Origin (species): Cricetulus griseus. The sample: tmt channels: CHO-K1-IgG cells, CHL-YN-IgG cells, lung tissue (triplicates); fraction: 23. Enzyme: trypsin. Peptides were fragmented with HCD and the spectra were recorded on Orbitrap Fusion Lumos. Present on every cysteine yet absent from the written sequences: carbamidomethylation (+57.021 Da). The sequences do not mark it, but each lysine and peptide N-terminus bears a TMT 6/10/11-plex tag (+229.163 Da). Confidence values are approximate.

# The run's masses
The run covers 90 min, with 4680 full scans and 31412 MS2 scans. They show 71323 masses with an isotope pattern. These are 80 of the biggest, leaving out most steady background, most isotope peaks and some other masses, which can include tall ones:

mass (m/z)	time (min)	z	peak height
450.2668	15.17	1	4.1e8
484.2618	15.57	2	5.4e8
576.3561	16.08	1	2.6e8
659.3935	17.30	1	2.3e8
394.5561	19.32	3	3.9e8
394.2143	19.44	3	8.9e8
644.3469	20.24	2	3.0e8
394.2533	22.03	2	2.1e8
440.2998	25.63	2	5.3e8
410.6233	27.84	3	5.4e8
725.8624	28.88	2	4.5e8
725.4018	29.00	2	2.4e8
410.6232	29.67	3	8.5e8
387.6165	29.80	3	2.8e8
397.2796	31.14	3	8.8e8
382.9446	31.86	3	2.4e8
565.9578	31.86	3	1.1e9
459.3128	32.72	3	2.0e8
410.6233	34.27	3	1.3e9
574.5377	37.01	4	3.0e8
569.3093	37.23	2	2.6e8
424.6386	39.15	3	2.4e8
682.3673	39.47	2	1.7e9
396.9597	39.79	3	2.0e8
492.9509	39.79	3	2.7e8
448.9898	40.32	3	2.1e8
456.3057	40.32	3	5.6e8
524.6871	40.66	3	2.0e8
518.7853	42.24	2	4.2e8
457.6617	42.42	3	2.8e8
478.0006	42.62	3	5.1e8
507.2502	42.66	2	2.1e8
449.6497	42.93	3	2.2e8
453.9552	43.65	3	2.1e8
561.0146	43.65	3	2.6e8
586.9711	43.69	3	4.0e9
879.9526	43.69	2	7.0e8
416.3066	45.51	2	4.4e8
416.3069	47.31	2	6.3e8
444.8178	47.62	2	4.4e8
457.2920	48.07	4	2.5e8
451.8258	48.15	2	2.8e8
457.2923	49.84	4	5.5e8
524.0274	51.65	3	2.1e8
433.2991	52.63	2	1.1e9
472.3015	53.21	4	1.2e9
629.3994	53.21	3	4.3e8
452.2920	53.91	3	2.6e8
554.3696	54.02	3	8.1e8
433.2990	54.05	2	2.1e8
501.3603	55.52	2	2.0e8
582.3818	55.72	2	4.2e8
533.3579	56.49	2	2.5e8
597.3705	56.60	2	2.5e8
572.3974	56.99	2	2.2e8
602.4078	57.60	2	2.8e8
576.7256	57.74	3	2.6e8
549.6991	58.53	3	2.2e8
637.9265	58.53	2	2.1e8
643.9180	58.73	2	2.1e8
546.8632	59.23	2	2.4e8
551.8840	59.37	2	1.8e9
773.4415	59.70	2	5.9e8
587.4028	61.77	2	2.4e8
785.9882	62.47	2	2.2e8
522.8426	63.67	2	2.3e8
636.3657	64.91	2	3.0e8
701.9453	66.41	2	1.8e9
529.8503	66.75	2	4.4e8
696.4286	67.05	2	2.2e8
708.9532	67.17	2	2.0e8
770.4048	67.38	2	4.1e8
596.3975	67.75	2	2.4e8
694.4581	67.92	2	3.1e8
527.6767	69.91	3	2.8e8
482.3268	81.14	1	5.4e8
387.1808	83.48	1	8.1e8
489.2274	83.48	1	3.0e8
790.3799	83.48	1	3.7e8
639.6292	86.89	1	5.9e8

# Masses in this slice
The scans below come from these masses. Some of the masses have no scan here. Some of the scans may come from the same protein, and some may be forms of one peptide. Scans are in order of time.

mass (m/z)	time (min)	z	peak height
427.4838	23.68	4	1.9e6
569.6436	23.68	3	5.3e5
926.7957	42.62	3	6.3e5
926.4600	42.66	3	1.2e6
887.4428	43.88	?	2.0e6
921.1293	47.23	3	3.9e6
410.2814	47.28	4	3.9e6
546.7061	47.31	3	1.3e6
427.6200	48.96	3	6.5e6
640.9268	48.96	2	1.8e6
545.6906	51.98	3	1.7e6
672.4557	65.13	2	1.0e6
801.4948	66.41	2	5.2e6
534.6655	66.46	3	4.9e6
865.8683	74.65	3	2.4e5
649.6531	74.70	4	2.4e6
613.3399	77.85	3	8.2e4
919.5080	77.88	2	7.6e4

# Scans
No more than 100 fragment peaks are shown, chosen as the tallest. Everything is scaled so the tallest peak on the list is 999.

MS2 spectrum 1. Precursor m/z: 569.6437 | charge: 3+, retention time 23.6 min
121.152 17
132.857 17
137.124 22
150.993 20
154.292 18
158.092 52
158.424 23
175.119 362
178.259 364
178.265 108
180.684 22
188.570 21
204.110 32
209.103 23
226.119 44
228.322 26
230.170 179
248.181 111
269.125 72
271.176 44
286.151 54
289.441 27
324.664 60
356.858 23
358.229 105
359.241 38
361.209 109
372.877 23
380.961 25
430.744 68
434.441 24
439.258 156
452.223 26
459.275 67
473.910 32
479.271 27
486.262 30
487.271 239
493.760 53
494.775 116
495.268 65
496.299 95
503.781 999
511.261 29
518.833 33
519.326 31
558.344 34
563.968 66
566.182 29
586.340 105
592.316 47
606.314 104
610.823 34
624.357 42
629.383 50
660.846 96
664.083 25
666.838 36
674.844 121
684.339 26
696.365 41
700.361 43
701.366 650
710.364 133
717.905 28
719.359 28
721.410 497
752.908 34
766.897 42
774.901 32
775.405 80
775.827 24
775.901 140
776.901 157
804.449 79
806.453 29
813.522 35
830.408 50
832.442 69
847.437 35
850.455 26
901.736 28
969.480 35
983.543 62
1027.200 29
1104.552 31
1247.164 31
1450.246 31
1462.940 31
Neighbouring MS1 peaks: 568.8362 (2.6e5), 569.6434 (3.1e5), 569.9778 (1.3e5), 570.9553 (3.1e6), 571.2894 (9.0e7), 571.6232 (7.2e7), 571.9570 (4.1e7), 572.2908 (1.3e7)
Plausible peptides:
  QEVDERPQHALR (confidence 0.99)
Source protein: Phosphatidylethanolamine-binding protein 1 (Pebp1, A0A8C2MPJ6)
Labelled peaks: {"158.092": "y1-NH3", "175.119": "y1", "209.103": "int(HA)", "226.119": "int(PQ)", "230.170": "whole tag", "271.176": "y2-NH3", "286.151": "int(ER)", "358.229": "b1", "359.241": "y3", "361.209": "y6(2+)", "430.744": "y7-NH3(2+)", "439.258": "y7(2+)", "459.275": "a2", "479.271": "y4-NH3", "487.271": "b2", "493.760": "b6(2+)", "494.775": "y8-H2O(2+)", "495.268": "y8-NH3(2+)", "496.299": "y4", "503.781": "y8(2+)", "511.261": "int(ERPQ)", "558.344": "a3", "563.968": "p-NH3(3+)", "586.340": "b3", "606.314": "b8(2+)", "610.823": "y10(2+)", "624.357": "y5", "666.838": "y11-NH3(2+)", "674.844": "b9(2+)", "684.339": "b4-NH3", "701.366": "b4", "710.364": "b10(2+)", "721.410": "y6", "766.897": "b11(2+)", "830.408": "b5", "969.480": "b6-NH3", "1104.552": "y9-NH3"}

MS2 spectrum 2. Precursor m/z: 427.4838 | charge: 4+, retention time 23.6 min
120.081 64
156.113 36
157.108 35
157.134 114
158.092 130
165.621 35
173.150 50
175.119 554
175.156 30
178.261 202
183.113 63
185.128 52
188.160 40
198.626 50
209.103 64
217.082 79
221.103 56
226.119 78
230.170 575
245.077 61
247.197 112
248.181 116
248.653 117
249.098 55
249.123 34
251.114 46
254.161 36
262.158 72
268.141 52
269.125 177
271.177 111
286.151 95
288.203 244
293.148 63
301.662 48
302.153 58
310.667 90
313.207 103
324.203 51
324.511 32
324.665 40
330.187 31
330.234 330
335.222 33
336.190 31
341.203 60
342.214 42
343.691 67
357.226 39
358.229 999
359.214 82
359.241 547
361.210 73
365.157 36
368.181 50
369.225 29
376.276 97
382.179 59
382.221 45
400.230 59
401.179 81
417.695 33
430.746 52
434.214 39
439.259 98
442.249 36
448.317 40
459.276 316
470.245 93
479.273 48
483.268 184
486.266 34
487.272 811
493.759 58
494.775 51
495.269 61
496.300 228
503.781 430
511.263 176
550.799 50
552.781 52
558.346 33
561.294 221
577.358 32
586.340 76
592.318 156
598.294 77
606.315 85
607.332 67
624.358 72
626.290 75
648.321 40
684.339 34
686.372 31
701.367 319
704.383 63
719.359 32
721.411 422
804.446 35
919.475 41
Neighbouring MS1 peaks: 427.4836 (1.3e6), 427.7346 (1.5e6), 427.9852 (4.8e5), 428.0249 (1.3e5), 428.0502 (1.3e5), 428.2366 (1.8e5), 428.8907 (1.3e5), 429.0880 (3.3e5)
The same neutral mass as scan 1, at another charge and at about the same time. Shared peaks include scan 1's y1, y3, y4, y5, y6, y6(2+), y7(2+) and y8(2+).
Plausible peptides:
  QEVDERPQHALR (confidence 0.99)
Source protein: Phosphatidylethanolamine-binding protein 1 (Pebp1, A0A8C2MPJ6)
Labelled peaks: {"157.108": "y1-H2O", "157.134": "int(AL-CO)", "158.092": "y1-NH3", "175.119": "y1", "185.128": "int(AL)", "209.103": "int(HA)", "217.082": "int(DE-CO)", "226.119": "int(PQ)", "230.170": "whole tag", "245.077": "int(DE)", "248.653": "y4(2+)", "254.161": "int(RP)", "268.141": "int(ER-H2O)", "271.177": "y2-NH3", "286.151": "int(ER)", "288.203": "y2", "330.234": "a1", "336.190": "y8(3+)", "342.214": "y3-NH3", "358.229": "b1", "359.241": "y3", "361.210": "y6(2+)", "382.221": "int(RPQ)", "401.179": "int(DER)", "430.746": "y7-NH3(2+)", "434.214": "int(PQHA)", "439.259": "y7(2+)", "459.276": "a2", "470.245": "b2-NH3", "479.273": "y4-NH3", "487.272": "b2", "493.759": "b6(2+)", "494.775": "y8-H2O(2+)", "495.269": "y8-NH3(2+)", "496.300": "y4", "503.781": "y8(2+)", "511.263": "int(ERPQ)", "552.781": "y9-NH3(2+)", "558.346": "a3", "561.294": "y9(2+)", "586.340": "b3", "606.315": "b8(2+)", "607.332": "y5-NH3", "624.358": "y5", "684.339": "b4-NH3", "701.367": "b4", "704.383": "y6-NH3", "721.411": "y6"}

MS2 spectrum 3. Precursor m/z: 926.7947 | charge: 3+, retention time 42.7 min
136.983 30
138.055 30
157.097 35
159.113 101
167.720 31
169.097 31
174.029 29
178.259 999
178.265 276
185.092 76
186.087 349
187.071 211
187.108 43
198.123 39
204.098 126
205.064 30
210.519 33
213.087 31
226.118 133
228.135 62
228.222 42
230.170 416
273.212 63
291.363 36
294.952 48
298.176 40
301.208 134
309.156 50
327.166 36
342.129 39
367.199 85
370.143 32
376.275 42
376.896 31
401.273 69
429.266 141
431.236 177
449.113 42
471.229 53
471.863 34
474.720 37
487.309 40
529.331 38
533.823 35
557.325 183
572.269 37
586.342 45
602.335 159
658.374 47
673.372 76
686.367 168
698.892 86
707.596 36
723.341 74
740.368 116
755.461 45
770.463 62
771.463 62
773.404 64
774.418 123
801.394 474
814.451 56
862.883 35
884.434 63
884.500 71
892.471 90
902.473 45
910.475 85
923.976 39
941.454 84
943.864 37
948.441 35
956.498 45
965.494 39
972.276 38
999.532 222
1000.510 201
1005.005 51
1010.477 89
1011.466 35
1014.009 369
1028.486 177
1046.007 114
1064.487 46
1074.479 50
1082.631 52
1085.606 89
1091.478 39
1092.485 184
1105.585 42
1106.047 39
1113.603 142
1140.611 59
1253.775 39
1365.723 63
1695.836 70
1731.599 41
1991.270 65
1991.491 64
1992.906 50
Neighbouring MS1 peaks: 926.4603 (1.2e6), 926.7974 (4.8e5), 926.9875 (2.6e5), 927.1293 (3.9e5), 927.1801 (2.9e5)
Plausible peptides:
  AQQEDM(+15.99)GSPQTAKEDPSLSVQG via the M+1 peak (confidence 0.90)
Source protein: Clustered mitochondria protein homolog (Cluh, A0A9J7GCB7)
Labelled peaks: {"186.087": "y2-H2O", "187.071": "y2-NH3", "204.098": "y2", "230.170": "whole tag", "273.212": "a1", "298.176": "int(PSL)", "301.208": "b1", "309.156": "int(PQT-H2O)", "327.166": "int(PQT)", "342.129": "int(EDP)", "401.273": "a2", "429.266": "b2", "529.331": "a3", "557.325": "b3", "602.335": "int(KED)", "658.374": "a4", "673.372": "int(AKED)", "686.367": "b4", "755.461": "int(PQTAK)", "773.404": "a5", "801.394": "b5", "884.434": "b6-CH4SO", "884.500": "int(PQTAKE)", "923.976": "b13(2+)", "941.454": "b7-CH4SO", "1028.486": "b8-CH4SO", "1046.007": "b15(2+)", "1064.487": "a8", "1074.479": "b8-H2O", "1092.485": "b8"}

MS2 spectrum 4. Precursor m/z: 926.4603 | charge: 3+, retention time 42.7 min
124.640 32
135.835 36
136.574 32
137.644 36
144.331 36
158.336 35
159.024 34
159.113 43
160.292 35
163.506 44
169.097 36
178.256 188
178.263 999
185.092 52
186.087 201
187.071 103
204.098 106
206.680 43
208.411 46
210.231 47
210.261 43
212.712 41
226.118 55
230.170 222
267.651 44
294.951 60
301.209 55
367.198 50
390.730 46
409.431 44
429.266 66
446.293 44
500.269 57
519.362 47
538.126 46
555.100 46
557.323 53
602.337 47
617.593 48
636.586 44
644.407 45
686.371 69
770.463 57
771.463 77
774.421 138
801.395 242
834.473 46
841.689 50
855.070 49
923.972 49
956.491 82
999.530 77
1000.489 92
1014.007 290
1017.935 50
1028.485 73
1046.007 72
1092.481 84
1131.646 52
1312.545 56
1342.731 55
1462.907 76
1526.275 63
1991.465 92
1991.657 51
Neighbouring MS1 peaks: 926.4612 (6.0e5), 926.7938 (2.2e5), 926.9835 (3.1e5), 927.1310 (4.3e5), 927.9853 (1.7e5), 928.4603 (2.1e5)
Plausible peptides:
  AQQEDM(+15.99)GSPQTAKEDPSLSVQG (confidence 0.90)
Source protein: Clustered mitochondria protein homolog (Cluh, A0A9J7GCB7)
Labelled peaks: {"186.087": "y2-H2O", "187.071": "y2-NH3", "204.098": "y2", "230.170": "whole tag", "301.209": "b1", "429.266": "b2", "557.323": "b3", "686.371": "b4", "801.395": "b5", "923.972": "b13(2+)", "1028.485": "b8-CH4SO", "1046.007": "b15(2+)", "1092.481": "b8"}

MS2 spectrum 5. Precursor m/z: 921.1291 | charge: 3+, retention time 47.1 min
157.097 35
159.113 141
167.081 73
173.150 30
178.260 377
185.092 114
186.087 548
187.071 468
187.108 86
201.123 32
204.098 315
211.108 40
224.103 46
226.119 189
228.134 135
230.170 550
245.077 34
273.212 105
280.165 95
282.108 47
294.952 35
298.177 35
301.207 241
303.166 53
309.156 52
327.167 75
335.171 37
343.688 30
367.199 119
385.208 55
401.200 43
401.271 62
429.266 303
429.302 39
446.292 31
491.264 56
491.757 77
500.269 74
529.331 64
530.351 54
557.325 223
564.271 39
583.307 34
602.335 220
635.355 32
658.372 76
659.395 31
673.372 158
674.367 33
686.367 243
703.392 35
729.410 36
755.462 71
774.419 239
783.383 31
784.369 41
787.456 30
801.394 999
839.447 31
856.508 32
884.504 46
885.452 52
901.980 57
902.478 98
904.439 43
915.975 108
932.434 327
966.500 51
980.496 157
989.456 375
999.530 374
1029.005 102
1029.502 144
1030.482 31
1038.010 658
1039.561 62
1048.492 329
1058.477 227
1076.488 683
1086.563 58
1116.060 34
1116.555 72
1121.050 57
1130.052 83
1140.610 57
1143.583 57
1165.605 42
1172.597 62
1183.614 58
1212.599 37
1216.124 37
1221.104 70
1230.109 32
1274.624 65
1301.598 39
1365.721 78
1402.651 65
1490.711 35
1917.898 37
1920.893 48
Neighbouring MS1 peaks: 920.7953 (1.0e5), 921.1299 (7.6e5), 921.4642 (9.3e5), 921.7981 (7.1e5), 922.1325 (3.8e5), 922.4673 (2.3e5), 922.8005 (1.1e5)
Against scan 4, this peptide measures about 15.99 Da lighter. The peaks in common include that scan's b1, b2, b3, b4, b5 and y2. Moved by the same mass, divided by the ion's charge: that scan's b8 to 1076.488, b13(2+) to 915.975, b15(2+) to 1038.010.
Plausible peptides:
  AQQEDMGSPQTAKEDPSLSVQG (confidence 0.99)
Source protein: Clustered mitochondria protein homolog (Cluh, A0A9J7GCB7)
Labelled peaks: {"157.097": "int(SP-CO)", "159.113": "int(SV-CO)", "167.081": "int(SP-H2O)", "185.092": "int(SP)", "186.087": "y2-H2O", "187.071": "y2-NH3", "187.108": "int(SV)", "201.123": "int(SL)", "204.098": "y2", "226.119": "int(PQ)", "228.134": "int(VQ)", "230.170": "whole tag", "245.077": "int(ED)", "273.212": "a1", "280.165": "int(PSL-H2O)", "298.177": "int(PSL)", "301.207": "b1", "303.166": "y3", "309.156": "int(PQT-H2O)", "327.167": "int(PQT)", "385.208": "int(PSLS)", "401.271": "a2", "429.266": "b2", "429.302": "int(AK)", "529.331": "a3", "530.351": "int(TAK)", "557.325": "b3", "602.335": "int(KED)", "658.372": "a4", "659.395": "int(TAKE)", "673.372": "int(AKED)", "686.367": "b4", "755.462": "int(PQTAK)", "783.383": "b5-H2O", "784.369": "b5-NH3", "801.394": "b5", "884.504": "int(PQTAKE)", "904.439": "a6", "915.975": "b13(2+)", "932.434": "b6", "980.496": "b14(2+)", "989.456": "b7", "1029.005": "b15-H2O(2+)", "1029.502": "b15-NH3(2+)", "1038.010": "b15(2+)", "1048.492": "a8", "1058.477": "b8-H2O", "1076.488": "b8", "1121.050": "b17-H2O(2+)", "1130.052": "b17(2+)", "1221.104": "b19-H2O(2+)", "1230.109": "b19(2+)", "1301.598": "b10", "1402.651": "b11"}

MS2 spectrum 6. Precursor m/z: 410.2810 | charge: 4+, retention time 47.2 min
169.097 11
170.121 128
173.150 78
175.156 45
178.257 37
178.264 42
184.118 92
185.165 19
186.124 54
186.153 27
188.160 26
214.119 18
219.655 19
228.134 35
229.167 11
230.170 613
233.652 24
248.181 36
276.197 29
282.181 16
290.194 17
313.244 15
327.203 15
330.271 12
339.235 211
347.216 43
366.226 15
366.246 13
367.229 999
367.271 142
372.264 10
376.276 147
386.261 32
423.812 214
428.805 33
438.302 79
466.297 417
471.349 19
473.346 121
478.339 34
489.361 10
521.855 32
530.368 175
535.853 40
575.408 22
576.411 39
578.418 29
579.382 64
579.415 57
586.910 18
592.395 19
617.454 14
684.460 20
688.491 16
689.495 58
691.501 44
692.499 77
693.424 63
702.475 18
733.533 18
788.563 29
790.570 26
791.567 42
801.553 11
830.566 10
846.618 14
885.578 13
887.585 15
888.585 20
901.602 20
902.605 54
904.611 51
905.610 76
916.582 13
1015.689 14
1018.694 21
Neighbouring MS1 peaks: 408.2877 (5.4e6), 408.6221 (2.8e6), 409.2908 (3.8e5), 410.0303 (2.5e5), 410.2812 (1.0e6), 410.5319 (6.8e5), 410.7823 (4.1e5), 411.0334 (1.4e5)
Plausible peptides:
  HVLNVLKK (confidence 0.99)
Source protein: Glutathione synthetase (Gss, G3HAP7)
Labelled peaks: {"184.118": "b1(2+)", "186.124": "int(NV-CO)", "214.119": "int(NV)", "228.134": "int(LN)", "230.170": "whole tag", "233.652": "b2(2+)", "290.194": "b3(2+)", "327.203": "int(VLN)", "339.235": "a1", "347.216": "b4(2+)", "367.229": "b1", "367.271": "y2(2+)", "376.276": "y1", "423.812": "y3(2+)", "438.302": "a2", "466.297": "b2", "471.349": "int(LK)", "473.346": "y4(2+)", "521.855": "y5-NH3(2+)", "530.368": "y5(2+)", "579.382": "b3", "586.910": "y6(2+)", "684.460": "int(NVLK)", "693.424": "b4", "733.533": "y2", "846.618": "y3"}

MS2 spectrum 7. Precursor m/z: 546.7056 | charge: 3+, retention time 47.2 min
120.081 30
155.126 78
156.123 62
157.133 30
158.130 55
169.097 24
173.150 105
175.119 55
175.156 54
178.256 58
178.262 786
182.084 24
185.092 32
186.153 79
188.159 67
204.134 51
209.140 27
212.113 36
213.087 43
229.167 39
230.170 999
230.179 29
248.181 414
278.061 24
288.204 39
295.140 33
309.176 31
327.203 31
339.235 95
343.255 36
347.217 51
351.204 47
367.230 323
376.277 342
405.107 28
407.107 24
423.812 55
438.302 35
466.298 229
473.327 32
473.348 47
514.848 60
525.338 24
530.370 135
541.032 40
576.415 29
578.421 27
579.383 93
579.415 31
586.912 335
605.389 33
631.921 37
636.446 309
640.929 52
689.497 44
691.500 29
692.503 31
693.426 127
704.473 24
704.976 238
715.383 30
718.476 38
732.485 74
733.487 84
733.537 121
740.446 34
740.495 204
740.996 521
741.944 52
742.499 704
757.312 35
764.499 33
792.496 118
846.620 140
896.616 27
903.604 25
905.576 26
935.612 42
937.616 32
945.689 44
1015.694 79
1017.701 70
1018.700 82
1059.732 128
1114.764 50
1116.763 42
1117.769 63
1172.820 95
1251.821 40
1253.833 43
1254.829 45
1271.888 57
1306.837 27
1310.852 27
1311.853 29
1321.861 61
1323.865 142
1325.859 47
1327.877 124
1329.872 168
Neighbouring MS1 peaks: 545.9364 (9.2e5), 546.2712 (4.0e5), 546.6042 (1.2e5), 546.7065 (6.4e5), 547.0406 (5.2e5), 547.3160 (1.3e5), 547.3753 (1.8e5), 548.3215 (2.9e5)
Same neutral mass as scan 6, in a different charge state and at about the same time. The peaks in common include scan 6's b4(2+), y1, y2, y3, y3(2+), y4(2+), y5(2+) and y6(2+).
Plausible peptides:
  HVLNVLKK (confidence 0.99)
Source protein: Glutathione synthetase (Gss, G3HAP7)
Labelled peaks: {"230.170": "whole tag", "327.203": "int(VLN)", "339.235": "a1", "347.217": "b4(2+)", "367.230": "b1", "376.277": "y1", "423.812": "y3(2+)", "438.302": "a2", "466.298": "b2", "473.348": "y4(2+)", "530.370": "y5(2+)", "541.032": "p-NH3(3+)", "579.383": "b3", "586.912": "y6(2+)", "631.921": "b7(2+)", "636.446": "y7(2+)", "693.426": "b4", "733.537": "y2", "764.499": "a5", "792.496": "b5", "846.620": "y3", "905.576": "b6", "945.689": "y4", "1059.732": "y5", "1172.820": "y6", "1271.888": "y7"}

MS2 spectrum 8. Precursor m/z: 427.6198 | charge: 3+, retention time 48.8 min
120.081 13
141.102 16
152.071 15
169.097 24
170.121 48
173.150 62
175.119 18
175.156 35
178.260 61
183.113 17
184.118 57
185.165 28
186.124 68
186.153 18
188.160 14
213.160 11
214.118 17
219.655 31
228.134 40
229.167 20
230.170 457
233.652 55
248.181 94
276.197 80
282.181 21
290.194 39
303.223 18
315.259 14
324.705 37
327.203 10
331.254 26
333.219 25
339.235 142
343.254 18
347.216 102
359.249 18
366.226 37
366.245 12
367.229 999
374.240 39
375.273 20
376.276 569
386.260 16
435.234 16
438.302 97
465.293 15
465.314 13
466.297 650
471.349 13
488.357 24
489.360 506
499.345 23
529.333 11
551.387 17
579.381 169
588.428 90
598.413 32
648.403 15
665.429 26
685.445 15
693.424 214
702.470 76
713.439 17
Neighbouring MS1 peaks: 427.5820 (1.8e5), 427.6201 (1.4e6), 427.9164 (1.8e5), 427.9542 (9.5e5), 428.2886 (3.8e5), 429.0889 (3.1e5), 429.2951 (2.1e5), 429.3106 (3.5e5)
Compared with scan 6, the neutral mass is about 357.26 Da lighter. Shared peaks include that scan's b1(2+), b2, b2(2+), b3, b3(2+), b4, b4(2+) and y1. Moved by the same mass: scan 6's y3 to 489.360 (y2 here).
Plausible peptides:
  HVLNVLK (confidence 0.99)
Source protein: Glutathione synthetase (Gss, G3HAP7)
Labelled peaks: {"184.118": "b1(2+)", "185.165": "int(VL-CO)", "186.124": "int(NV-CO)", "213.160": "int(VL)", "214.118": "int(NV)", "228.134": "int(LN)", "230.170": "whole tag", "233.652": "b2(2+)", "290.194": "b3(2+)", "327.203": "int(VLN)", "339.235": "a1", "347.216": "b4(2+)", "359.249": "y1-NH3", "367.229": "b1", "376.276": "y1", "438.302": "a2", "466.297": "b2", "471.349": "y2-H2O", "489.360": "y2", "551.387": "a3", "579.381": "b3", "588.428": "y3", "665.429": "a4", "685.445": "y4-NH3", "693.424": "b4", "702.470": "y4"}

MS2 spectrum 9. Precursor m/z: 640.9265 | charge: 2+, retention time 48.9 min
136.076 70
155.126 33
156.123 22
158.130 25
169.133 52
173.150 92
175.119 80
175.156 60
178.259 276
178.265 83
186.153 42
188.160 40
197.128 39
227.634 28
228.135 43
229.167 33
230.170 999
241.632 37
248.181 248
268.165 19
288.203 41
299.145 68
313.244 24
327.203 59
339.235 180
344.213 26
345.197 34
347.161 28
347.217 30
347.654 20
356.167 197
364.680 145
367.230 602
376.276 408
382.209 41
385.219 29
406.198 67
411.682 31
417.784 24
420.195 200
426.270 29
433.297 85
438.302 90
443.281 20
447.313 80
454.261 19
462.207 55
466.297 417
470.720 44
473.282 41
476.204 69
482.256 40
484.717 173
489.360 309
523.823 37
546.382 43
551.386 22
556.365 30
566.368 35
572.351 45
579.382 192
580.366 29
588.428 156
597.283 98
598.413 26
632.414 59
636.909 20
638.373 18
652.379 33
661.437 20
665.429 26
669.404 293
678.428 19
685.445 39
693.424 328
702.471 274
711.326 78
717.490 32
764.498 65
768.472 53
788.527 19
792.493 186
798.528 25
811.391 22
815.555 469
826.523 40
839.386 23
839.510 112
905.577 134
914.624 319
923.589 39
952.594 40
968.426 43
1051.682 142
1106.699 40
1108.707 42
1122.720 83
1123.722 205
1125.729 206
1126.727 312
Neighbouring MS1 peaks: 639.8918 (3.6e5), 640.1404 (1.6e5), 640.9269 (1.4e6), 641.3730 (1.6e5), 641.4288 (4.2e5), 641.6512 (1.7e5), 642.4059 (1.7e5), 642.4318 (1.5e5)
Same neutral mass as scan 8, in a different charge state and at about the same time. The peaks in common include scan 8's b2, b3, b4, b4(2+), y1, y2, y3 and y4.
Plausible peptides:
  HVLNVLK (confidence 0.99)
Source protein: Glutathione synthetase (Gss, G3HAP7)
Labelled peaks: {"230.170": "whole tag", "327.203": "int(VLN)", "339.235": "a1", "347.217": "b4(2+)", "367.230": "b1", "376.276": "y1", "426.270": "int(VLNV)", "438.302": "a2", "466.297": "b2", "489.360": "y2", "551.386": "a3", "579.382": "b3", "588.428": "y3", "632.414": "p-NH3(2+)", "665.429": "a4", "685.445": "y4-NH3", "693.424": "b4", "702.471": "y4", "764.498": "a5", "792.493": "b5", "798.528": "y5-NH3", "815.555": "y5", "905.577": "b6", "914.624": "y6"}
Likely interfering peptide: DHDNQEIAVPVANLR, charge 3, m/z 640.68; its peaks: y1 175.119, y2 288.203, y4 473.282, b2 482.256, y5 572.351, b3 597.283, y6 669.404, b4 711.326, y7 768.472, b5 839.386, y8 839.510, y9 952.594, b6 968.426

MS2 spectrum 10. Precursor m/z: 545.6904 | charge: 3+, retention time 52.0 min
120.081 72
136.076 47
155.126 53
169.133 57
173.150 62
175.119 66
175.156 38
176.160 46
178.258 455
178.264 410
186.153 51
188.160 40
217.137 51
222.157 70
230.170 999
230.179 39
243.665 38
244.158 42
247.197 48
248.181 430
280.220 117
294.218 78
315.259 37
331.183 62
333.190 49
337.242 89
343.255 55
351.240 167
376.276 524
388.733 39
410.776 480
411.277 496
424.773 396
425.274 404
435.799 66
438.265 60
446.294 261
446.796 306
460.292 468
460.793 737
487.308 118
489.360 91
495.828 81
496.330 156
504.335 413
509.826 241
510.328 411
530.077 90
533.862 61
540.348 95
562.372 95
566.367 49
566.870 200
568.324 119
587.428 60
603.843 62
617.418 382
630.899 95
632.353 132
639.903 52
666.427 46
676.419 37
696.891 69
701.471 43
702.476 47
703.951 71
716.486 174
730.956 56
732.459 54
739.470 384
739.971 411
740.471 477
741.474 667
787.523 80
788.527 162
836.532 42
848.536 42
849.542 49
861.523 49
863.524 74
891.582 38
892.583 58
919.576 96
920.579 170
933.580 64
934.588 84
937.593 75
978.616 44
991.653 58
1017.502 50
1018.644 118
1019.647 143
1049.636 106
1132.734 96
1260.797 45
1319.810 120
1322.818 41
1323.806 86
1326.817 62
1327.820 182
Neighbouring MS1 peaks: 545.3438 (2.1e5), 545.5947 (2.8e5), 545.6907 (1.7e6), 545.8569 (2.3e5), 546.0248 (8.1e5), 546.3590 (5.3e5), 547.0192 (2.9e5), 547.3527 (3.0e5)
Plausible peptides:
  KNFAVLQK (confidence 0.99)
Source protein: Clustered mitochondria protein homolog (Cluh, A0A9J7GCB7)
Labelled peaks: {"120.081": "imm. F", "230.170": "whole tag", "244.158": "y2-NH3(2+)", "294.218": "b1(2+)", "351.240": "b2(2+)", "376.276": "y1", "424.773": "b3(2+)", "425.274": "b3(2+) 13C", "460.292": "b4(2+)", "487.308": "y2-NH3", "504.335": "y2", "509.826": "b5(2+)", "566.367": "b6(2+)", "587.428": "b1", "617.418": "y3", "701.471": "b2", "716.486": "y4", "787.523": "y5", "848.536": "b3", "891.582": "a4", "919.576": "b4", "934.588": "y6", "1018.644": "b5", "1019.647": "b5 13C"}

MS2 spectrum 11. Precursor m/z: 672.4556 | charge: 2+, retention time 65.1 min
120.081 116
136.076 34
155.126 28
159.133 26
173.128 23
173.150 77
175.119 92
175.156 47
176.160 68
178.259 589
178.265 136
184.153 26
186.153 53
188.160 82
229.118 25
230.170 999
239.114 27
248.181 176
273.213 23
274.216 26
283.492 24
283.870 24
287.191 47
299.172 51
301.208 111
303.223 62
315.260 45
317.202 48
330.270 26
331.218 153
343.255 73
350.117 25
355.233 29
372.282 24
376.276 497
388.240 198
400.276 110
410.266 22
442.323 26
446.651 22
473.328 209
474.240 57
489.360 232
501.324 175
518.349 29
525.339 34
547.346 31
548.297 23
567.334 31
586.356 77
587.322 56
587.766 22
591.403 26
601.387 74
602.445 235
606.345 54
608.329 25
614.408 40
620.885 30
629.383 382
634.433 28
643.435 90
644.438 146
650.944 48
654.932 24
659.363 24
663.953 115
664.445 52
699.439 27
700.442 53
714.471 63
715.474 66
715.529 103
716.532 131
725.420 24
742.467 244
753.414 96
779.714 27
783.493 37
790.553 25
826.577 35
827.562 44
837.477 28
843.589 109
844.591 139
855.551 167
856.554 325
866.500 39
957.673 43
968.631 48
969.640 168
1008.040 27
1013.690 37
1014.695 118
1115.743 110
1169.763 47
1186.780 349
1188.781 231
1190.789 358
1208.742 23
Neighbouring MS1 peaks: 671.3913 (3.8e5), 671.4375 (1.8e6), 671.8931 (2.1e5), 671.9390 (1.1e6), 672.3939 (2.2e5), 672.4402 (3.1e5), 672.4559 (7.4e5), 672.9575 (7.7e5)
Plausible peptides:
  TGIQILLK (confidence 0.99)
Source protein: Clustered mitochondria protein homolog (Cluh, A0A9J7GCB7)
Labelled peaks: {"230.170": "whole tag", "299.172": "int(GIQ)", "303.223": "a1", "331.218": "b1", "355.233": "int(IQI)", "376.276": "y1", "388.240": "b2", "473.328": "a3", "489.360": "y2", "501.324": "b3", "601.387": "a4", "602.445": "y3", "629.383": "b4", "714.471": "a5", "715.529": "y4", "742.467": "b5", "827.562": "a6", "843.589": "y5", "855.551": "b6", "968.631": "b7", "1013.690": "y7"}

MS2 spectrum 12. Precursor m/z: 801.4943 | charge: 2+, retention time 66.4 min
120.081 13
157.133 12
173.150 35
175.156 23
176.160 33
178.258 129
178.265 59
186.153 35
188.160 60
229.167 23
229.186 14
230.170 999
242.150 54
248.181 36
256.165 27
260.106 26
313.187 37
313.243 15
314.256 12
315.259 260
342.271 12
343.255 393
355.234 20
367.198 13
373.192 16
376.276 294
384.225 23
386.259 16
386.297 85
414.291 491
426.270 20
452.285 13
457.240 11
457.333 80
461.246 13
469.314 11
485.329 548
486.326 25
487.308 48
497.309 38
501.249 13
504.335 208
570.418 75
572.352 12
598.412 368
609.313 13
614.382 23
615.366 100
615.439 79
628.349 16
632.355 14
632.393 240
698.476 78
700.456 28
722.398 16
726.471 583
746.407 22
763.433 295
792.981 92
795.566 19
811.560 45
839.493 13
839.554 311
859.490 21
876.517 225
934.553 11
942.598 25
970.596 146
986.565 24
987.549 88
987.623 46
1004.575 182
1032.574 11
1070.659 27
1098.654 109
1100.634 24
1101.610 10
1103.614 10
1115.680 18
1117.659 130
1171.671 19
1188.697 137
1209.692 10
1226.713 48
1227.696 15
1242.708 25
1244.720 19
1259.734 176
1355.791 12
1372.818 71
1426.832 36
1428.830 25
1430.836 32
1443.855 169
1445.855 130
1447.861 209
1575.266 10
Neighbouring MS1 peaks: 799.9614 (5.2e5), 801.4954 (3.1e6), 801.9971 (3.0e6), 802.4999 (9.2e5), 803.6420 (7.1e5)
Plausible peptides:
  LAALQLMQQK (confidence 0.99)
Source protein: Clustered mitochondria protein homolog (Cluh, A0A9J7GCB7)
Labelled peaks: {"230.170": "whole tag", "242.150": "int(LQ)", "256.165": "int(AAL)", "260.106": "int(MQ)", "313.187": "int(ALQ)", "315.259": "a1", "343.255": "b1", "355.234": "int(LQL)", "373.192": "int(QLM)", "376.276": "y1", "384.225": "int(AALQ)", "386.297": "a2", "414.291": "b2", "426.270": "int(ALQL)", "457.333": "a3", "485.329": "b3", "486.326": "y2-H2O", "487.308": "y2-NH3", "501.249": "int(QLMQ)", "504.335": "y2", "570.418": "a4", "598.412": "b4", "614.382": "y3-H2O", "615.366": "y3-NH3", "632.393": "y3", "698.476": "a5", "726.471": "b5", "746.407": "y4-NH3", "763.433": "y4", "792.981": "p-NH3(2+)", "811.560": "a6", "839.554": "b6", "859.490": "y5-NH3", "876.517": "y5", "942.598": "a7", "970.596": "b7", "987.549": "y6-NH3", "1004.575": "y6", "1070.659": "a8", "1098.654": "b8", "1100.634": "y7-NH3", "1117.659": "y7", "1171.671": "y8-NH3", "1188.697": "y8", "1209.692": "b9-NH3", "1226.713": "b9", "1242.708": "y9-NH3", "1259.734": "y9"}

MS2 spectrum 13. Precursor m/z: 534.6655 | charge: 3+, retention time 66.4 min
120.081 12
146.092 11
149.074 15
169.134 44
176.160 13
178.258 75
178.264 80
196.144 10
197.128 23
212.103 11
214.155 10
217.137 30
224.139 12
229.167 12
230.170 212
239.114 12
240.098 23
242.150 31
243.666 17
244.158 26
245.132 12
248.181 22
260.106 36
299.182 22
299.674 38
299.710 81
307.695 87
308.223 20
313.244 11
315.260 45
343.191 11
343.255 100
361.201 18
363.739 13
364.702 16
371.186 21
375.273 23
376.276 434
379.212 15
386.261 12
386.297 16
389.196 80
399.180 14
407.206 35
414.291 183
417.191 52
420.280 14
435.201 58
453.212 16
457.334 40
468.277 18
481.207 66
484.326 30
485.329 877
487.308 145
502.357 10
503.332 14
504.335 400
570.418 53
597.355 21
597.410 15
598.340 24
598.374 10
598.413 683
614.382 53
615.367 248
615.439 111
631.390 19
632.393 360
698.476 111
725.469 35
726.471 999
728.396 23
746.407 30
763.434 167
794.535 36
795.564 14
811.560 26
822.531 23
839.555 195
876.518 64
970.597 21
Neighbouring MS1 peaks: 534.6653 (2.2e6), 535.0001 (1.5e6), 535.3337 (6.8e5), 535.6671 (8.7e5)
The same neutral mass as scan 12, in a different charge state and at about the same time. The peaks in common include that scan's b5, b6, b7, y1, y2, y3, y4 and y5.
Plausible peptides:
  LAALQLMQQK (confidence 0.99)
Source protein: Clustered mitochondria protein homolog (Cluh, A0A9J7GCB7)
Labelled peaks: {"214.155": "int(LQ-CO)", "217.137": "int(LM-CO)", "230.170": "whole tag", "242.150": "int(LQ)", "244.158": "y2-NH3(2+)", "245.132": "int(LM)", "260.106": "int(MQ)", "315.260": "a1", "343.255": "b1", "376.276": "y1", "386.297": "a2", "414.291": "b2", "457.334": "a3", "485.329": "b3", "487.308": "y2-NH3", "504.335": "y2", "570.418": "a4", "598.413": "b4", "614.382": "y3-H2O", "615.367": "y3-NH3", "632.393": "y3", "698.476": "a5", "726.471": "b5", "746.407": "y4-NH3", "763.434": "y4", "811.560": "a6", "822.531": "b6-NH3", "839.555": "b6", "876.518": "y5", "970.597": "b7"}

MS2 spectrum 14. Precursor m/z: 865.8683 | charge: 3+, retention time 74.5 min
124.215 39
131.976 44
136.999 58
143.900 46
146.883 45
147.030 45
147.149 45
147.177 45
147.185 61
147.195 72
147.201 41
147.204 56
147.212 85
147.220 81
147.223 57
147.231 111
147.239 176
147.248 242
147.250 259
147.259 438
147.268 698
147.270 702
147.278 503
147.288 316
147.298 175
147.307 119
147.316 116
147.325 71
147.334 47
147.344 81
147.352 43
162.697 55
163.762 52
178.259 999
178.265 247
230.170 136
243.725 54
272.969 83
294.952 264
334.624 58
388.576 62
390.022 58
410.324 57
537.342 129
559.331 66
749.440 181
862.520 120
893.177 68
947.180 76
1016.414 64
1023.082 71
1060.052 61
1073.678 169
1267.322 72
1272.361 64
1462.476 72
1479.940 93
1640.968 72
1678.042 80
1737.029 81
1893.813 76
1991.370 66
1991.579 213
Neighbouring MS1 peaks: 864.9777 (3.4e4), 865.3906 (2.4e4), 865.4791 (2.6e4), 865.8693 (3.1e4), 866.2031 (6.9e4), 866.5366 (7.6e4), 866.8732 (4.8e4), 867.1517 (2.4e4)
Plausible peptides:
  KFPLEPLITHVLPFEK (confidence 0.60)
  something unlisted (confidence 0.40)
Source protein: Alcohol dehydrogenase 1 (LOC100773005, A0A9J7JBM1), if the peptide is right
Labelled peaks: {"230.170": "whole tag", "537.342": "b5(2+)", "749.440": "y4", "862.520": "y5", "1073.678": "b5", "1479.940": "b9-H2O"}

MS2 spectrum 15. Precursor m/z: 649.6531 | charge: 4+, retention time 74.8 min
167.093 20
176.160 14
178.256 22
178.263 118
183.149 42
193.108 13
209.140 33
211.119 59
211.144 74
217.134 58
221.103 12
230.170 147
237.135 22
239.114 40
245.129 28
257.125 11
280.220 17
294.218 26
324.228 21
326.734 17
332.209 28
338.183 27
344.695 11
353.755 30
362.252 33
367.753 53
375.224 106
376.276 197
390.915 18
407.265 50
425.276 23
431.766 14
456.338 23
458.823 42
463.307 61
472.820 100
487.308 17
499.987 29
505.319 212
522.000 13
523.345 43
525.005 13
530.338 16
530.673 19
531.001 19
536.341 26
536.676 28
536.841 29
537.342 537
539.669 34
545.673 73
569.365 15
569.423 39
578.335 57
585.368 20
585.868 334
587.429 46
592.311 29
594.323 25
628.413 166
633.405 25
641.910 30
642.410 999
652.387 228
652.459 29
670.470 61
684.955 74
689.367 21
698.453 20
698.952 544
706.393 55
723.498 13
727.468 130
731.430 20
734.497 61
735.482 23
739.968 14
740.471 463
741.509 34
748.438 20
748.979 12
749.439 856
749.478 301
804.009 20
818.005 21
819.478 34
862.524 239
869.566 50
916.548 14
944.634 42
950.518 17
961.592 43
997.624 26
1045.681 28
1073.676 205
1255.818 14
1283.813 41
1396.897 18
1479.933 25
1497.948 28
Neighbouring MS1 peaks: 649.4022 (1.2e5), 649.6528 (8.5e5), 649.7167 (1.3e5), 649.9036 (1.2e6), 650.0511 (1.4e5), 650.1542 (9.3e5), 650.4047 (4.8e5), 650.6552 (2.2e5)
Plausible peptides:
  KFPLEPLITHVLPFEK (confidence 0.99)
Source protein: Alcohol dehydrogenase 1 (LOC100773005, A0A9J7JBM1)
Labelled peaks: {"183.149": "int(PL-CO)", "209.140": "int(HV-CO)", "211.119": "int(TH-CO)", "211.144": "int(PL)", "217.134": "int(FP-CO)", "221.103": "int(TH-H2O)", "230.170": "whole tag", "237.135": "int(HV)", "239.114": "int(TH)", "245.129": "int(FP)", "294.218": "b1(2+)", "324.228": "int(PLI)", "338.183": "int(THV)", "367.753": "b2(2+)", "375.224": "y4(2+)", "376.276": "y1", "425.276": "int(PLIT)", "431.766": "y5(2+)", "472.820": "b4(2+)", "487.308": "y2-H2O", "505.319": "y2", "537.342": "b5(2+)", "545.673": "b10(3+)", "585.868": "b6(2+)", "587.429": "b1", "633.405": "b7-H2O(2+)", "642.410": "b7(2+)", "652.387": "y3", "698.952": "b8(2+)", "731.430": "y4-H2O", "734.497": "b2", "740.471": "b9-H2O(2+)", "749.439": "y4", "749.478": "b9(2+)", "818.005": "b10(2+)", "862.524": "y5", "944.634": "b4", "961.592": "y6", "1045.681": "a5", "1073.676": "b5", "1255.818": "a7", "1283.813": "b7", "1396.897": "b8", "1479.933": "b9-H2O", "1497.948": "b9"}

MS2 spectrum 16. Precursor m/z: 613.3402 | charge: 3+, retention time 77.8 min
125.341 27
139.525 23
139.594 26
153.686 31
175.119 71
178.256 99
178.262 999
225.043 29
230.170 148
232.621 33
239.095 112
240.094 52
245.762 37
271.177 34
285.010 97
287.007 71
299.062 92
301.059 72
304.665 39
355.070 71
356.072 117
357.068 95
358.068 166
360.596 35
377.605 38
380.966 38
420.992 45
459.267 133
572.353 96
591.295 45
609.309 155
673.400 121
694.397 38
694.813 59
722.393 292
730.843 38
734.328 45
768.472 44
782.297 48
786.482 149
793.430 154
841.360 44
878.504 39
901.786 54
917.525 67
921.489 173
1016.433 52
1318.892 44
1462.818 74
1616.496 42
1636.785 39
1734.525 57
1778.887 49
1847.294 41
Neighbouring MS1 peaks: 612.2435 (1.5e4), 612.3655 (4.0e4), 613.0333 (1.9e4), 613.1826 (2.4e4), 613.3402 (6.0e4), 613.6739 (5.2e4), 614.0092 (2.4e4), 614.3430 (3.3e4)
Plausible peptides:
  YDTLAQMLTLGNIR (confidence 0.99)
Source protein: tRNA (adenine(58)-N(1))-methyltransferase non-catalytic subunit TRM6 (Trmt6, G3GSC9)
Labelled peaks: {"175.119": "y1", "230.170": "whole tag", "271.177": "y2-NH3", "459.267": "y4", "572.353": "y5", "591.295": "b3-H2O", "609.309": "b3", "673.400": "y6", "694.397": "a4", "722.393": "b4", "768.472": "y7-H2O", "786.482": "y7", "793.430": "b5", "917.525": "y8", "921.489": "b6"}

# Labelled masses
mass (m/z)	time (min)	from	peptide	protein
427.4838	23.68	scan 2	QEVDERPQHALR	Pebp1
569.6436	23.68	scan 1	QEVDERPQHALR	Pebp1
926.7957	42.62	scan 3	AQQEDM(+15.99)GSPQTAKEDPSLSVQG via the M+1 peak	Cluh
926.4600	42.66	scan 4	AQQEDM(+15.99)GSPQTAKEDPSLSVQG	Cluh
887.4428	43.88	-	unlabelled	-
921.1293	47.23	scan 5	AQQEDMGSPQTAKEDPSLSVQG	Cluh
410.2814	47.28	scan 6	HVLNVLKK	Gss
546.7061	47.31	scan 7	HVLNVLKK	Gss
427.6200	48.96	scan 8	HVLNVLK	Gss
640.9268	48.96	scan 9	HVLNVLK	Gss
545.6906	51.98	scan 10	KNFAVLQK	Cluh
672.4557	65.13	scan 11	TGIQILLK	Cluh
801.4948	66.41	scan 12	LAALQLMQQK	Cluh
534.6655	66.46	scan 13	LAALQLMQQK	Cluh
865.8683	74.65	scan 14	KFPLEPLITHVLPFEK (uncertain)	Alcohol dehydrogenase 1 (A0A9J7JBM1), if the peptide is right
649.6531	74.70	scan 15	KFPLEPLITHVLPFEK	Alcohol dehydrogenase 1 (A0A9J7JBM1)
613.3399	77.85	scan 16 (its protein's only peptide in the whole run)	YDTLAQMLTLGNIR	Trmt6 (rests on one peptide)
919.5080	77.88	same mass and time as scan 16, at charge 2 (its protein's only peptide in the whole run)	YDTLAQMLTLGNIR	Trmt6 (rests on one peptide)

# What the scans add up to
- Scans 3, 4, 5, 10, 11, 12 and 13: 4 peptides of Clustered mitochondria protein homolog (Cluh, A0A9J7GCB7). These scans cover residues 333-340, 661-670, 976-983 and 1327-1348 of its 1348 residues.
- Scans 6, 7, 8 and 9: 2 peptides of Glutathione synthetase (Gss, G3HAP7). These scans cover residues 165-172 of its 474 residues.